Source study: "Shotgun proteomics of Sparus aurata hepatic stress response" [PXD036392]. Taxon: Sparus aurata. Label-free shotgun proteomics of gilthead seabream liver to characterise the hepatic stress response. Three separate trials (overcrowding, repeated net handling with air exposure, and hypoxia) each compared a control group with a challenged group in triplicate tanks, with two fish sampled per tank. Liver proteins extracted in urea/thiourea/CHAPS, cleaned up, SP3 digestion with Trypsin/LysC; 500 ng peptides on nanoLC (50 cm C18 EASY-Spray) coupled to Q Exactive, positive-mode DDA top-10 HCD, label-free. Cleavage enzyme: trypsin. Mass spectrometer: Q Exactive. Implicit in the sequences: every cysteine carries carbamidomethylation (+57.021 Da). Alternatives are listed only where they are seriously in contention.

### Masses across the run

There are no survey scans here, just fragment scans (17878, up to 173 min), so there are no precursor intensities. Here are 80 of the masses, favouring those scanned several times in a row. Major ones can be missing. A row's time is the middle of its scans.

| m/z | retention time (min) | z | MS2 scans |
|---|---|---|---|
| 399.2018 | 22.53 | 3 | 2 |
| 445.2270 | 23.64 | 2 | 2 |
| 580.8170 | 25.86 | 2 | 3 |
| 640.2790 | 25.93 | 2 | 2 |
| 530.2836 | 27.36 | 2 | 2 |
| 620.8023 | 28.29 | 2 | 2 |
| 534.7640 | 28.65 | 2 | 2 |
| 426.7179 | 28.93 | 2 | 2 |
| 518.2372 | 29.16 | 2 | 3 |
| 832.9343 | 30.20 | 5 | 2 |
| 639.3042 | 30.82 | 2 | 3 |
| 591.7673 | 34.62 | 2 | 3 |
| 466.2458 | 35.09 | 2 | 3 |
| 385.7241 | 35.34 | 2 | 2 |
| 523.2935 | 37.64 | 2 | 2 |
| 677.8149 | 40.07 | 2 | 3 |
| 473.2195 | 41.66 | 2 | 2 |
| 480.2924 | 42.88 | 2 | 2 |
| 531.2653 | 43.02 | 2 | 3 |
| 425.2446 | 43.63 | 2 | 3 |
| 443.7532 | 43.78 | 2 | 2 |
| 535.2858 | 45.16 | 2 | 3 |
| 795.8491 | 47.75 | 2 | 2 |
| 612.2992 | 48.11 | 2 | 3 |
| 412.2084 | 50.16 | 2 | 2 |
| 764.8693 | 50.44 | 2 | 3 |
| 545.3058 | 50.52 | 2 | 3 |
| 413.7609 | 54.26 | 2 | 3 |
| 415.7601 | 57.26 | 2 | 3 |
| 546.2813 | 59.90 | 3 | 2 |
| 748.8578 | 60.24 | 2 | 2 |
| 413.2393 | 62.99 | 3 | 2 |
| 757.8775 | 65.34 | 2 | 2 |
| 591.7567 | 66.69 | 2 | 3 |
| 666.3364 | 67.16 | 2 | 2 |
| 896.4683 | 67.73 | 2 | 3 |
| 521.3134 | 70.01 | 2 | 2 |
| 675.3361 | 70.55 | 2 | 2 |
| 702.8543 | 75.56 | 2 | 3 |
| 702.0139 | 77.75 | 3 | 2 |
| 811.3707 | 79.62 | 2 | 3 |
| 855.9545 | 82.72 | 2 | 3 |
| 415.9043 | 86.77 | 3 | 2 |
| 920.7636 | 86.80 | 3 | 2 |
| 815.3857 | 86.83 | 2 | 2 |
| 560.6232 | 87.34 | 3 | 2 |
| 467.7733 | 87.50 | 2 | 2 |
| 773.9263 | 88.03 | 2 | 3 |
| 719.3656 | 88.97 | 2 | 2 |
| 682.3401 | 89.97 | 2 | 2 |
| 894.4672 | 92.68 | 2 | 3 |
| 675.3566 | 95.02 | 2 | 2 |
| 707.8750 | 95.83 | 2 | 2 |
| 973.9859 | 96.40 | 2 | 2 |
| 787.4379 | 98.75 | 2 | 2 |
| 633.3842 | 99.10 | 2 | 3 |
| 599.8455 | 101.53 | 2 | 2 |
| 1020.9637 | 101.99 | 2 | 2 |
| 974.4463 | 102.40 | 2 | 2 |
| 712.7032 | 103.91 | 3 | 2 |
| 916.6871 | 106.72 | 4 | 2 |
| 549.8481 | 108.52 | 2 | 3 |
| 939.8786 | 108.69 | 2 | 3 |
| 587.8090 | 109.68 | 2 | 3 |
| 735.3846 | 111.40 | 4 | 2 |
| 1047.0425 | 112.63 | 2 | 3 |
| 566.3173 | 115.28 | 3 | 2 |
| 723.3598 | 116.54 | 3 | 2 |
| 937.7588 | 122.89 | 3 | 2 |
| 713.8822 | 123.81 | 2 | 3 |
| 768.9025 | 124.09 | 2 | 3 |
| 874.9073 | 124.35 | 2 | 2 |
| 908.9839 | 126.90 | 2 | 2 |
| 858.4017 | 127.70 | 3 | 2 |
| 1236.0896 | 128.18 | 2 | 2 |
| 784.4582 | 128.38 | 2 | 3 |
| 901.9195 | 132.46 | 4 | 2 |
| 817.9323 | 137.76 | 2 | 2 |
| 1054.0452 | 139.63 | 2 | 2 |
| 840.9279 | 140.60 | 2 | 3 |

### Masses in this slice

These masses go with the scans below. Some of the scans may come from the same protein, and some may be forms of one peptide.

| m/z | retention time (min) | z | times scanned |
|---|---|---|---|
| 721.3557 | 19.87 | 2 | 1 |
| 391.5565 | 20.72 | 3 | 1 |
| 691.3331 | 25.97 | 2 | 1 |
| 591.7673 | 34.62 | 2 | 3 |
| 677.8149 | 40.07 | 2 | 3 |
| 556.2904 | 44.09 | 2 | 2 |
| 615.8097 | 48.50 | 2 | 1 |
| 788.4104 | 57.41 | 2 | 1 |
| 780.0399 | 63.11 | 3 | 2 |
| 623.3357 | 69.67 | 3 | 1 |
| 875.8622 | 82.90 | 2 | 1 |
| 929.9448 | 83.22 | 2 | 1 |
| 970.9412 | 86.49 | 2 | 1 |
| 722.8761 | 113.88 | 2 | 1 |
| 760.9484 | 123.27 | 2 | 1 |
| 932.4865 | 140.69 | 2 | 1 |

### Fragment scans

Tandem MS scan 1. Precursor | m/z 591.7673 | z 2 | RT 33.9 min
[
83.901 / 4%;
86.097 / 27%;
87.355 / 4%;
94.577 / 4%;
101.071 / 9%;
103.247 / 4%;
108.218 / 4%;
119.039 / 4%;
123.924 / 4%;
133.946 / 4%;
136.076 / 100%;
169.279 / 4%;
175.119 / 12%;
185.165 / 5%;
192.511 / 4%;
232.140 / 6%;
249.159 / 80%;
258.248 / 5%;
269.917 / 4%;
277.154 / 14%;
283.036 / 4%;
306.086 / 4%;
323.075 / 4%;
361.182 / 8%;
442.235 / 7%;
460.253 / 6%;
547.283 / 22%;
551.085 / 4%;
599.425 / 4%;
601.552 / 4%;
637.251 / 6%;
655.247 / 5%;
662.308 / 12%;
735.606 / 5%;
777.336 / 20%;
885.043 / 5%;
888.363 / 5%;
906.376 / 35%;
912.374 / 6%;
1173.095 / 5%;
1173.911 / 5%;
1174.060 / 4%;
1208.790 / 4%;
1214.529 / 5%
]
Assigned peaks:
mz,ion
175.12,y1 +R
232.14,y2 +G
361.18,y3 +E
460.25,y4 +V
547.28,y5 +S
662.31,y6 +D
777.34,y7 +D
906.38,y8 +E
277.15,b2 +YL
442.24,y4-H2O
888.36,y8-H2O
249.16,a2
86.10,immonium L/I
136.08,immonium Y
Peptide candidates:
1. YLEDDSVEGR	0.99
From: pancreatic elastase (CELA1, A0A671UDQ0)

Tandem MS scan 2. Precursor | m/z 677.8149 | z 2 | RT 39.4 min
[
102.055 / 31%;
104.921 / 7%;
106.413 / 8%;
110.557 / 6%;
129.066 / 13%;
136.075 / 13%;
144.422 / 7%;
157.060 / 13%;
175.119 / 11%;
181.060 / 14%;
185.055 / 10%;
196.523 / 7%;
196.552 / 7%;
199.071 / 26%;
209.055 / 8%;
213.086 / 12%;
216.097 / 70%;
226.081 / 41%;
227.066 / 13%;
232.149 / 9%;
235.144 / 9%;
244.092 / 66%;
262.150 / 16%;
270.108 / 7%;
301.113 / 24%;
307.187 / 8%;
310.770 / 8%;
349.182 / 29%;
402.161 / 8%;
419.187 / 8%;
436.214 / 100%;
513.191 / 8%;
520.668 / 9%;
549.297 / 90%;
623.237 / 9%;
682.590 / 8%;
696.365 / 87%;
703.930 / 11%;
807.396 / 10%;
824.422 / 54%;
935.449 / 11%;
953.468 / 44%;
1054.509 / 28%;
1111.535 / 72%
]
Assigned peaks:
mz,ion
175.12,y1 +R
262.15,y2 +S
349.18,y3 +S
436.21,y4 +S
549.30,y5 +I
696.37,y6 +F
824.42,y7 +Q
953.47,y8 +E
1054.51,y9 +T
1111.54,y10 +G
244.09,b2 +NE
301.11,b3 +G
402.16,b4 +T
419.19,y4-NH3
807.40,y7-NH3
935.45,y8-H2O
226.08,b2-H2O
227.07,b2-NH3
513.19,b5-H2O
216.10,a2
102.06,immonium E
Peptide candidates:
1. NEGTEQFISSSR	0.99
From: trypsin (LOC115566653, A0A671WLF8)

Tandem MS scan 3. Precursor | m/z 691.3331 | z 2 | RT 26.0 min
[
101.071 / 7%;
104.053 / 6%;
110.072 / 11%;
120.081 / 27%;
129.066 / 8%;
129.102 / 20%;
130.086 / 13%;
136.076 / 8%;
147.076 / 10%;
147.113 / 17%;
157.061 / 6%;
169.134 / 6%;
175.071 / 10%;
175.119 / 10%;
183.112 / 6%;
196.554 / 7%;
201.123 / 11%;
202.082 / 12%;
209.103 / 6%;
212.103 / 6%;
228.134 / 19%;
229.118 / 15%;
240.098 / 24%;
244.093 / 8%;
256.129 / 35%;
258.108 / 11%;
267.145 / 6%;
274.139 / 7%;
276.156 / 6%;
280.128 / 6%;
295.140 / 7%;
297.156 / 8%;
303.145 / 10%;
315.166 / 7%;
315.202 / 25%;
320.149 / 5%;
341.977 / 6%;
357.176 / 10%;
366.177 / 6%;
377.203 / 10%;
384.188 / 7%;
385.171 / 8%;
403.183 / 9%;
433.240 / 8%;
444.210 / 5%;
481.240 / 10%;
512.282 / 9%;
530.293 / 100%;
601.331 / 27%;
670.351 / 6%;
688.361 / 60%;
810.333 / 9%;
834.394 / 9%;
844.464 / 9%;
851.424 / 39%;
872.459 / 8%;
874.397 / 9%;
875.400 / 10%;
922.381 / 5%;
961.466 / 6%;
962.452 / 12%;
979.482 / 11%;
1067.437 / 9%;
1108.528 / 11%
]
Assigned peaks:
mz,ion
147.11,y1 +K
433.24,y5
530.29,y6 +P
601.33,y7 +A
688.36,y8 +S
851.42,y9 +Y
979.48,y10 +Q
1108.53,y11 +E
175.07,b2 +SS
274.14,b3 +V
403.18,b4 +E
129.10,y1-H2O
130.09,y1-NH3
201.12,y2-NH3
512.28,y6-H2O
670.35,y8-H2O
834.39,y9-NH3
961.47,y10-H2O
962.45,y10-NH3
481.24,y10-H2O²⁺
157.06,b2-H2O
256.13,b3-H2O
385.17,b4-H2O
147.08,a2
212.10,internal PGG
229.12,internal VE
240.10,internal EQ-H2O
258.11,internal EQ
357.18,internal VEQ
384.19,internal PGGTA
444.21,internal SVEQ
101.07,immonium Q
136.08,immonium Y
Peptide candidates:
1. SSVEQYSAPGGTAK	0.99
From: Argininosuccinate lyase (ASL, A0A671W5Y1)

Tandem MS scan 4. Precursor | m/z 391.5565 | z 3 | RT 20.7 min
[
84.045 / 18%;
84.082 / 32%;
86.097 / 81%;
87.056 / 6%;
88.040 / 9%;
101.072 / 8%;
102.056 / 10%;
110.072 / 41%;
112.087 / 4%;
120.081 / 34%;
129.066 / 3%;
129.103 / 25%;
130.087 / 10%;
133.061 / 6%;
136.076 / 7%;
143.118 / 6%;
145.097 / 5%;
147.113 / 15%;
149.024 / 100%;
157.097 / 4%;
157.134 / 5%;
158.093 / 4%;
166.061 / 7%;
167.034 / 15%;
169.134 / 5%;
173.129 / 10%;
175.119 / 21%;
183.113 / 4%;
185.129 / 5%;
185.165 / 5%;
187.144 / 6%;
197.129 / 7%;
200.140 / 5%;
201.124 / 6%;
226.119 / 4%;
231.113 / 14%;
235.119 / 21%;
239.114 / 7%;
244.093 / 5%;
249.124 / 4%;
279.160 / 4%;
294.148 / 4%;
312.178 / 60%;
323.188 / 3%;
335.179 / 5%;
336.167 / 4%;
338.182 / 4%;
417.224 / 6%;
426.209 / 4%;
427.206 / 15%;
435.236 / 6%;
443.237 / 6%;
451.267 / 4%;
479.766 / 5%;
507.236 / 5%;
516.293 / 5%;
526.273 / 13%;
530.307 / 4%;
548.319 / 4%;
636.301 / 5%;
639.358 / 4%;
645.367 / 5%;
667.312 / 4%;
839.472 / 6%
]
Assigned peaks:
mz,ion
175.12,y1 +R
312.18,y2 +H
427.21,y3 +D
526.27,y4 +V
639.36,y5 +I
839.47,y7 +TV
197.13,b2 +VP
435.24,b4 +HT
158.09,y1-NH3
479.77,y8-H2O²⁺
417.22,b4-H2O
516.29,b5-H2O
169.13,a2
336.17,internal PHT
338.18,internal HTV
451.27,internal HTVI
548.32,internal PHTVI
86.10,immonium L/I
88.04,immonium D
110.07,immonium H
112.09,immonium R-NH3
Peptide candidates:
1. VPHTVIVDHR	0.99
From: Sushi domain-containing protein (A0A671UK80)

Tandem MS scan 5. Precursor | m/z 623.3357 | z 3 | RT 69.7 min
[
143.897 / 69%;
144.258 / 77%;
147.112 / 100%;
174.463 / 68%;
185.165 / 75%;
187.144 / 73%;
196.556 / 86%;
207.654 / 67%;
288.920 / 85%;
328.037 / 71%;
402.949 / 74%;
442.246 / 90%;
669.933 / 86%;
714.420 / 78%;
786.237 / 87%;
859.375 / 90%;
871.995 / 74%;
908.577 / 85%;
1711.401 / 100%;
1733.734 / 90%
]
Assigned peaks: -
Peptide candidates: no peptide assigned

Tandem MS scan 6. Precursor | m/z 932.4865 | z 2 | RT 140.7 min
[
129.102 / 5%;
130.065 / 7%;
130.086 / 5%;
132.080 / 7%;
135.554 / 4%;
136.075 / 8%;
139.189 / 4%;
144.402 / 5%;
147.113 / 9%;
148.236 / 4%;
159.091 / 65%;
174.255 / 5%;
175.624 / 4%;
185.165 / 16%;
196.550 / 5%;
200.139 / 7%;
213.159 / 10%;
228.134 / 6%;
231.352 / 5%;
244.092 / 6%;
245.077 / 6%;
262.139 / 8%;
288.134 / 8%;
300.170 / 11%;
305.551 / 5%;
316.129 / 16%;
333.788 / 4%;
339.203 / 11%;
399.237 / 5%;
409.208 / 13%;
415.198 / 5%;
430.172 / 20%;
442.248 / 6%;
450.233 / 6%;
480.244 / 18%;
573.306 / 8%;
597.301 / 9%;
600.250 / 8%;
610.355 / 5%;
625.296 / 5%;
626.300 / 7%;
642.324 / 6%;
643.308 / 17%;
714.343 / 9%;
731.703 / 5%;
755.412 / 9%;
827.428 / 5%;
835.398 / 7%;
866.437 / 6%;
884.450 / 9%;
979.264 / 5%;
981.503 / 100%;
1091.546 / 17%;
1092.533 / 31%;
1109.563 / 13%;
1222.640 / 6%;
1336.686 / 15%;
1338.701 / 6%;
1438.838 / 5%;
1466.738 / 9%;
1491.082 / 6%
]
Assigned peaks:
mz,ion
147.11,y1 +K
262.14,y2 +D
409.21,y3 +F
480.24,y4 +A
643.31,y5 +Y
714.34,y6 +A
827.43,y7 +L
884.45,y8 +G
981.50,y9 +P
1109.56,y10 +Q
1222.64,y11 +I
1336.69,y12 +N
213.16,b2 +VL
399.24,b3 +W
642.32,b5 +EN
755.41,b6 +I
129.10,y1-H2O
130.09,y1-NH3
1091.55,y10-H2O
1092.53,y10-NH3
625.30,b5-NH3
866.44,b7-NH3
185.17,a2
200.14,internal NI-CO
228.13,internal NI
244.09,internal EN
288.13,internal WE-CO
300.17,internal LW
316.13,internal WE
339.20,internal IQP
430.17,internal WEN
573.31,internal PGLAYA
136.08,immonium Y
159.09,immonium W
Peptide candidates:
1. VLWENIQPGLAYAFDK	0.99
From: Metalloendopeptidase (LOC115586108, A0A671XG91)

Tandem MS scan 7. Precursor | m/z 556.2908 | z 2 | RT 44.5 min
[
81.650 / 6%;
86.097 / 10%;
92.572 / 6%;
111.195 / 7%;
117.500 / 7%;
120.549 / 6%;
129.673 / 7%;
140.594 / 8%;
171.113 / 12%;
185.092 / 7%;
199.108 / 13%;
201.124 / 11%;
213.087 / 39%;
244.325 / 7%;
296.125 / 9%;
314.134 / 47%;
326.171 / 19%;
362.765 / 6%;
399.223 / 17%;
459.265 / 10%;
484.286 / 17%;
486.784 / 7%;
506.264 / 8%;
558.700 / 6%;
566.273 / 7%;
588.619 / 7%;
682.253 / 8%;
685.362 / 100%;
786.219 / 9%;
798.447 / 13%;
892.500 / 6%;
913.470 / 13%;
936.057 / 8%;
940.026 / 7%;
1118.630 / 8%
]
Assigned peaks:
mz,ion
685.36,y5
798.45,y6 +I
185.09,b2 +SP
314.13,b3 +E
296.13,b3-H2O
86.10,immonium L/I
Peptide candidates:
1. SPEIYLAYR	0.90
From: SWI/SNF related BAF chromatin remodeling complex subunit C1b (smarcc1b, A0A671WCS0)

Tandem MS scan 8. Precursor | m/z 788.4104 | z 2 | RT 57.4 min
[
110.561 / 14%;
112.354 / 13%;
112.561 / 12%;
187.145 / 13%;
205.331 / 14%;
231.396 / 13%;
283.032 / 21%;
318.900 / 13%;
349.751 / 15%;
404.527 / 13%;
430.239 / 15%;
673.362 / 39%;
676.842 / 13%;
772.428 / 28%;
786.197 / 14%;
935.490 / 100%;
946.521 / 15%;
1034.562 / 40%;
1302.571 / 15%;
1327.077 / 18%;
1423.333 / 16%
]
Assigned peaks:
mz,ion
430.24,y4
673.36,y7 +ATA
772.43,y8 +V
935.49,y9 +Y
1034.56,y10 +V
Peptide candidates:
1. ALDNQVYVATASPAR	0.90
From: omega-amidase (NIT2, A0A671VY50)

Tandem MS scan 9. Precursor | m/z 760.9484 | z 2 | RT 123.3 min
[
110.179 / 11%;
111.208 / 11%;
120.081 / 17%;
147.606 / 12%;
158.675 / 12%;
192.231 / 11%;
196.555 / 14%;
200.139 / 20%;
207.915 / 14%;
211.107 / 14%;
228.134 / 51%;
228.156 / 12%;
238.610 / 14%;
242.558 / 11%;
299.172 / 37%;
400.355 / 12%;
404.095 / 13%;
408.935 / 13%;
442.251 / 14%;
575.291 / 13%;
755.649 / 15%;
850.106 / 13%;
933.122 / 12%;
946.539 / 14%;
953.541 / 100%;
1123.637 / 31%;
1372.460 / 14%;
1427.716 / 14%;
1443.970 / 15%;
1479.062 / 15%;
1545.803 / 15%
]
Assigned peaks:
mz,ion
953.54,y8
1123.64,y10 +GL
228.13,b2 +NL
299.17,b3 +A
211.11,b2-NH3
200.14,a2
Peptide candidates:
1. NLAVGLPPLEQLTR	0.65
From: Vitamin K-dependent gamma-carboxylase (GGCX, A1KXW0), if the peptide is right

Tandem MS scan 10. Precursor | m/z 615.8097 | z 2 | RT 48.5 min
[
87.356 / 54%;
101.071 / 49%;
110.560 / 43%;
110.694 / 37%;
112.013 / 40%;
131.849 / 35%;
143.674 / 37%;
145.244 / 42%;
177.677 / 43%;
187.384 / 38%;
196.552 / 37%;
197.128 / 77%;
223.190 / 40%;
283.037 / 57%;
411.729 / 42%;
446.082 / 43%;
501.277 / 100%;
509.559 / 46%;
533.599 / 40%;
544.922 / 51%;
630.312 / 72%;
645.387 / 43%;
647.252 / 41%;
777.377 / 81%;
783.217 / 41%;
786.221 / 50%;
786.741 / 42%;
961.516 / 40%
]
Assigned peaks:
mz,ion
501.28,y5
630.31,y6 +E
777.38,y7 +F
101.07,a2
Peptide candidates:
1. GAEPVFEPATGR	0.90
From: Aldehyde dehydrogenase 9 family, member A1a, tandem duplicate 1 (ALDH9A1, A0A671UY79)

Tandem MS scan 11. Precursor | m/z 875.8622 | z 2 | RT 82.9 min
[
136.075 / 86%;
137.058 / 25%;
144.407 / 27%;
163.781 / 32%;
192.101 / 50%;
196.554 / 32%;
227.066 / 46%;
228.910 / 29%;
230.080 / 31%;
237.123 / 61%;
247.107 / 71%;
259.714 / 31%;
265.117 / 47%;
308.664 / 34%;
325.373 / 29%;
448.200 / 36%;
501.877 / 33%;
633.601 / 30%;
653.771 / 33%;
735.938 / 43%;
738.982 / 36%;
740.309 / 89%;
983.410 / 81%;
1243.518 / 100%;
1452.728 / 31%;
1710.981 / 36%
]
Assigned peaks:
mz,ion
448.20,y4
740.31,y6 +YE
983.41,y8 +GW
1243.52,y10 +PY
265.12,b2 +YT
247.11,b2-H2O
237.12,a2
136.08,immonium Y
Peptide candidates:
1. YTENPYGWYEEGDK	0.90
From: Sushi domain-containing protein (A0A671UK80)

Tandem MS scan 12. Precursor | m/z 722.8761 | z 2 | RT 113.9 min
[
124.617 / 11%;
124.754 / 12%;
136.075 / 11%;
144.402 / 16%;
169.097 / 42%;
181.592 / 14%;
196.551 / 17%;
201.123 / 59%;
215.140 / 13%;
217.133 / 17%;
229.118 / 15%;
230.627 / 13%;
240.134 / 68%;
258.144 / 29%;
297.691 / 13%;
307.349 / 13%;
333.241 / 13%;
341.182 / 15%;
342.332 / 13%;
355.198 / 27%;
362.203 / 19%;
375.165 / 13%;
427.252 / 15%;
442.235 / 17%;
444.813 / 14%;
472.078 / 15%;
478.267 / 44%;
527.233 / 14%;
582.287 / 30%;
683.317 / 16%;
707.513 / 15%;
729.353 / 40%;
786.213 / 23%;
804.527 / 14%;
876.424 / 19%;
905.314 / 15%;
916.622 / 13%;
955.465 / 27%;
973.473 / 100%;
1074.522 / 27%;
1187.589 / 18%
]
Assigned peaks:
mz,ion
362.20,y4
582.29,y6 +GY
729.35,y7 +F
876.42,y8 +F
973.47,y9 +P
1074.52,y10 +T
258.14,b3 +VSA
955.47,y9-H2O
169.10,b2-H2O
240.13,b3-H2O
215.14,internal LT
683.32,internal PFFGYA
136.08,immonium Y
Peptide candidates:
1. VSALTPFFGYAGSK	0.99
From: long-chain-fatty-acid--CoA ligase (SLC27A6, A0A671W167)

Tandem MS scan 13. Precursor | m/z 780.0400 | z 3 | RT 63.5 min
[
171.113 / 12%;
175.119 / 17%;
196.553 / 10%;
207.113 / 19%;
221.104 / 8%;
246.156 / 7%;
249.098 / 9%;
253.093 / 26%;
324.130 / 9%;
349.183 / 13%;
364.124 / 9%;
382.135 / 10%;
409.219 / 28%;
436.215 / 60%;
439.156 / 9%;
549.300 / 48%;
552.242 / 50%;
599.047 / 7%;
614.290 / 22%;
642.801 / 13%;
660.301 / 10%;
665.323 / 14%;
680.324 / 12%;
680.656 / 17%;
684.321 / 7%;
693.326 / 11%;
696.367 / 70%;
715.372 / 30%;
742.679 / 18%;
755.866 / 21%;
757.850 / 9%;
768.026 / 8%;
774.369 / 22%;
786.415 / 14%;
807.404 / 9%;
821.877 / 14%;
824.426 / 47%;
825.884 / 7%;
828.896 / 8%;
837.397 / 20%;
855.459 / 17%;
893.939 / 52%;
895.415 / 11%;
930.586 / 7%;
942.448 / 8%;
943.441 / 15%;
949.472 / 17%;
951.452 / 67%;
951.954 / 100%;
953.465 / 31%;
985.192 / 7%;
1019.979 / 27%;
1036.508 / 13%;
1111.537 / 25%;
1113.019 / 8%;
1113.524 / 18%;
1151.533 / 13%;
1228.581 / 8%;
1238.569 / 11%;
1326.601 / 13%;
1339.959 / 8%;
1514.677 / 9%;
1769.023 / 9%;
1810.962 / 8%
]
Against scan 2, this peptide measures about 983.48 Da heavier. Recurring here: scan 2's y1, y3, y4, y5, y6, y7, y8 and y10.
Assigned peaks:
mz,ion
175.12,y1 +R
349.18,y3 +SS
436.22,y4 +S
549.30,y5 +I
696.37,y6 +F
824.43,y7 +Q
953.47,y8 +E
1111.54,y10 +GT
755.87,y13²⁺ +RNE
837.40,y14²⁺ +Y
893.94,y15²⁺ +I
951.45,y16²⁺ +D
1019.98,y17²⁺ +H
680.32,y17³⁺
1113.02,y19²⁺ +GE
171.11,b2 +LG
552.24,b5 +EHD
665.32,b6 +I
614.29,b10²⁺
642.80,b11²⁺ +G
693.33,b12²⁺ +T
1514.68,b13 +E
757.85,b13²⁺
821.88,b14²⁺ +Q
895.42,b15²⁺ +F
951.95,b16²⁺ +I
807.40,y7-NH3
1036.51,y9-H2O
942.45,y16-H2O²⁺
684.32,b12-H2O²⁺
943.44,b16-NH3²⁺
774.37,prec-NH3³⁺
253.09,internal HD
324.13,internal GEH
364.12,internal EHD-H2O
382.14,internal EHD
439.16,internal GEHD
680.66,y17³⁺ isotope
1113.52,y19²⁺ isotope
Peptide candidates:
1. LGEHDIYRNEGTEQFISSSR	0.99
From: trypsin (LOC115566653, A0A671WLF8)

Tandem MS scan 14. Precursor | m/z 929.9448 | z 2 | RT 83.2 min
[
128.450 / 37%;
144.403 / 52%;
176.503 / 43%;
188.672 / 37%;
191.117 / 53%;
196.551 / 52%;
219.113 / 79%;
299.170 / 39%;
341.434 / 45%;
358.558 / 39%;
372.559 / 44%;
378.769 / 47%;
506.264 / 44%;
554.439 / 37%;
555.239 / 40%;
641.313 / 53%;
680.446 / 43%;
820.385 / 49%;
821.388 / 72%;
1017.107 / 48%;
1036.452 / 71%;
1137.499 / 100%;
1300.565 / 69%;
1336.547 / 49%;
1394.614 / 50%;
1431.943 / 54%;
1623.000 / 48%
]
Assigned peaks:
mz,ion
1036.45,y10
1137.50,y11 +T
1300.57,y12 +Y
219.11,b2 +AF
191.12,a2
Peptide candidates:
1. AFINLYTGNSQEDSATK	0.90
From: Endoplasmic reticulum oxidoreductase 1 beta (ERO1B, A0A671VA84)

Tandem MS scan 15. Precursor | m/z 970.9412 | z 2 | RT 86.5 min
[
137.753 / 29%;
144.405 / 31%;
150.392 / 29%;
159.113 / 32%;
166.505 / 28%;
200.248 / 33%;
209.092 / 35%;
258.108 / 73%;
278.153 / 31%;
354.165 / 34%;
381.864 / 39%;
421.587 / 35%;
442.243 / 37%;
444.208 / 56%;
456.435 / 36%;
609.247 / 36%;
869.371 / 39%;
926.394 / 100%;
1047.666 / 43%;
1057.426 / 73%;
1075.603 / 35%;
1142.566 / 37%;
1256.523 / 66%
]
Assigned peaks:
mz,ion
278.15,y2 +MK
609.25,y5 +TDD
869.37,y7 +PY
926.39,y8 +G
1057.43,y9 +M
1256.52,y11 +AQ
444.21,b4
159.11,a2
258.11,internal QE
Peptide candidates:
1. SVQELQAQMGPYTDDMK	0.90
From: Apolipoprotein A-IV-like (LOC115566727, A0A671WJF9)

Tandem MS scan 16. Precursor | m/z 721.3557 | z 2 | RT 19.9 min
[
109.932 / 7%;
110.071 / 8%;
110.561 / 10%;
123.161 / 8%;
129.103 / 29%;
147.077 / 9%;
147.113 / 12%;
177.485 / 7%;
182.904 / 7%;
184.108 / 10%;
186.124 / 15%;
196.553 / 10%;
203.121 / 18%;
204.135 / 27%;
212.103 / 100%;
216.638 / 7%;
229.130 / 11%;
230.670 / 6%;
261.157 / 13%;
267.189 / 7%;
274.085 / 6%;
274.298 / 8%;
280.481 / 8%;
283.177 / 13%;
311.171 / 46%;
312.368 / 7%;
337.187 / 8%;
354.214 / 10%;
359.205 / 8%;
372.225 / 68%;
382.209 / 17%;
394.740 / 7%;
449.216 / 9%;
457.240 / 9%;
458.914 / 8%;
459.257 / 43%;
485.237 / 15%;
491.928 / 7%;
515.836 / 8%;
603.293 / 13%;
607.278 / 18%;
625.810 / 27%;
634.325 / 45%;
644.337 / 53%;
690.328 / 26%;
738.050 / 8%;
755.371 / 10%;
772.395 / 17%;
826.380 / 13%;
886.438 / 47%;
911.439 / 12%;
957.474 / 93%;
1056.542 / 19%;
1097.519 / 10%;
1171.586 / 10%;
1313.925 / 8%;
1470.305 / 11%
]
Assigned peaks:
mz,ion
147.11,y1 +K
204.14,y2 +G
372.23,y4 +PA
459.26,y5 +S
644.34,y7 +GQ
772.40,y8 +Q
886.44,y9 +N
957.47,y10 +A
1056.54,y11 +V
634.33,y13²⁺ +PN
485.24,b5
129.10,y1-H2O
186.12,y2-H2O
354.21,y4-H2O
755.37,y8-NH3
625.81,y13-NH3²⁺
147.08,a2
457.24,a5
184.11,internal PN-CO
212.10,internal PN
311.17,internal PNV
382.21,internal PNVA
Peptide candidates:
1. SSPNVANQGQSPAGK	0.99
From: Afadin, adherens junction formation factor (AFDN, A0A671V424)

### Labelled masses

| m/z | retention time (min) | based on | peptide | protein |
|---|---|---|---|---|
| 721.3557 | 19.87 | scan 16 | SSPNVANQGQSPAGK | AFDN |
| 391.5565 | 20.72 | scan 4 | VPHTVIVDHR | Sushi domain-containing protein (A0A671UK80) |
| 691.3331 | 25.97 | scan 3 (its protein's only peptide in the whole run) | SSVEQYSAPGGTAK | ASL (rests on one peptide) |
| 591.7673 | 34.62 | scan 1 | YLEDDSVEGR | CELA1 |
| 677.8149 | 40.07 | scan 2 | NEGTEQFISSSR | trypsin (A0A671WLF8) |
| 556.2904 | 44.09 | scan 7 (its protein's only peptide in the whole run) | SPEIYLAYR | smarcc1b (rests on one peptide) |
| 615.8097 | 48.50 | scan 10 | GAEPVFEPATGR | ALDH9A1 |
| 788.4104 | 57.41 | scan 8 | ALDNQVYVATASPAR | NIT2 |
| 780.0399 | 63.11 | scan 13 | LGEHDIYRNEGTEQFISSSR | trypsin (A0A671WLF8) |
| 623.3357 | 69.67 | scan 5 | unassigned | - |
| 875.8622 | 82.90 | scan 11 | YTENPYGWYEEGDK | Sushi domain-containing protein (A0A671UK80) |
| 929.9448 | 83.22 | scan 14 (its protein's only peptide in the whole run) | AFINLYTGNSQEDSATK | ERO1B (rests on one peptide) |
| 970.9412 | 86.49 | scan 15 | SVQELQAQMGPYTDDMK | Apolipoprotein A-IV-like (A0A671WJF9) |
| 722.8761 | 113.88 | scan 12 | VSALTPFFGYAGSK | SLC27A6 |
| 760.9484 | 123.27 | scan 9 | NLAVGLPPLEQLTR (uncertain) | GGCX, if the peptide is right |
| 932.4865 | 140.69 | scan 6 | VLWENIQPGLAYAFDK | Metalloendopeptidase (A0A671XG91) |

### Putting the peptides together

- Scans 2 and 13: 2 peptides of trypsin (LOC115566653, A0A671WLF8). These scans cover residues 146-165 of its 317 residues.
- Scans 4 and 11: 2 peptides of Sushi domain-containing protein (A0A671UK80). These scans cover residues 279-288 and 346-359 of its 632 residues.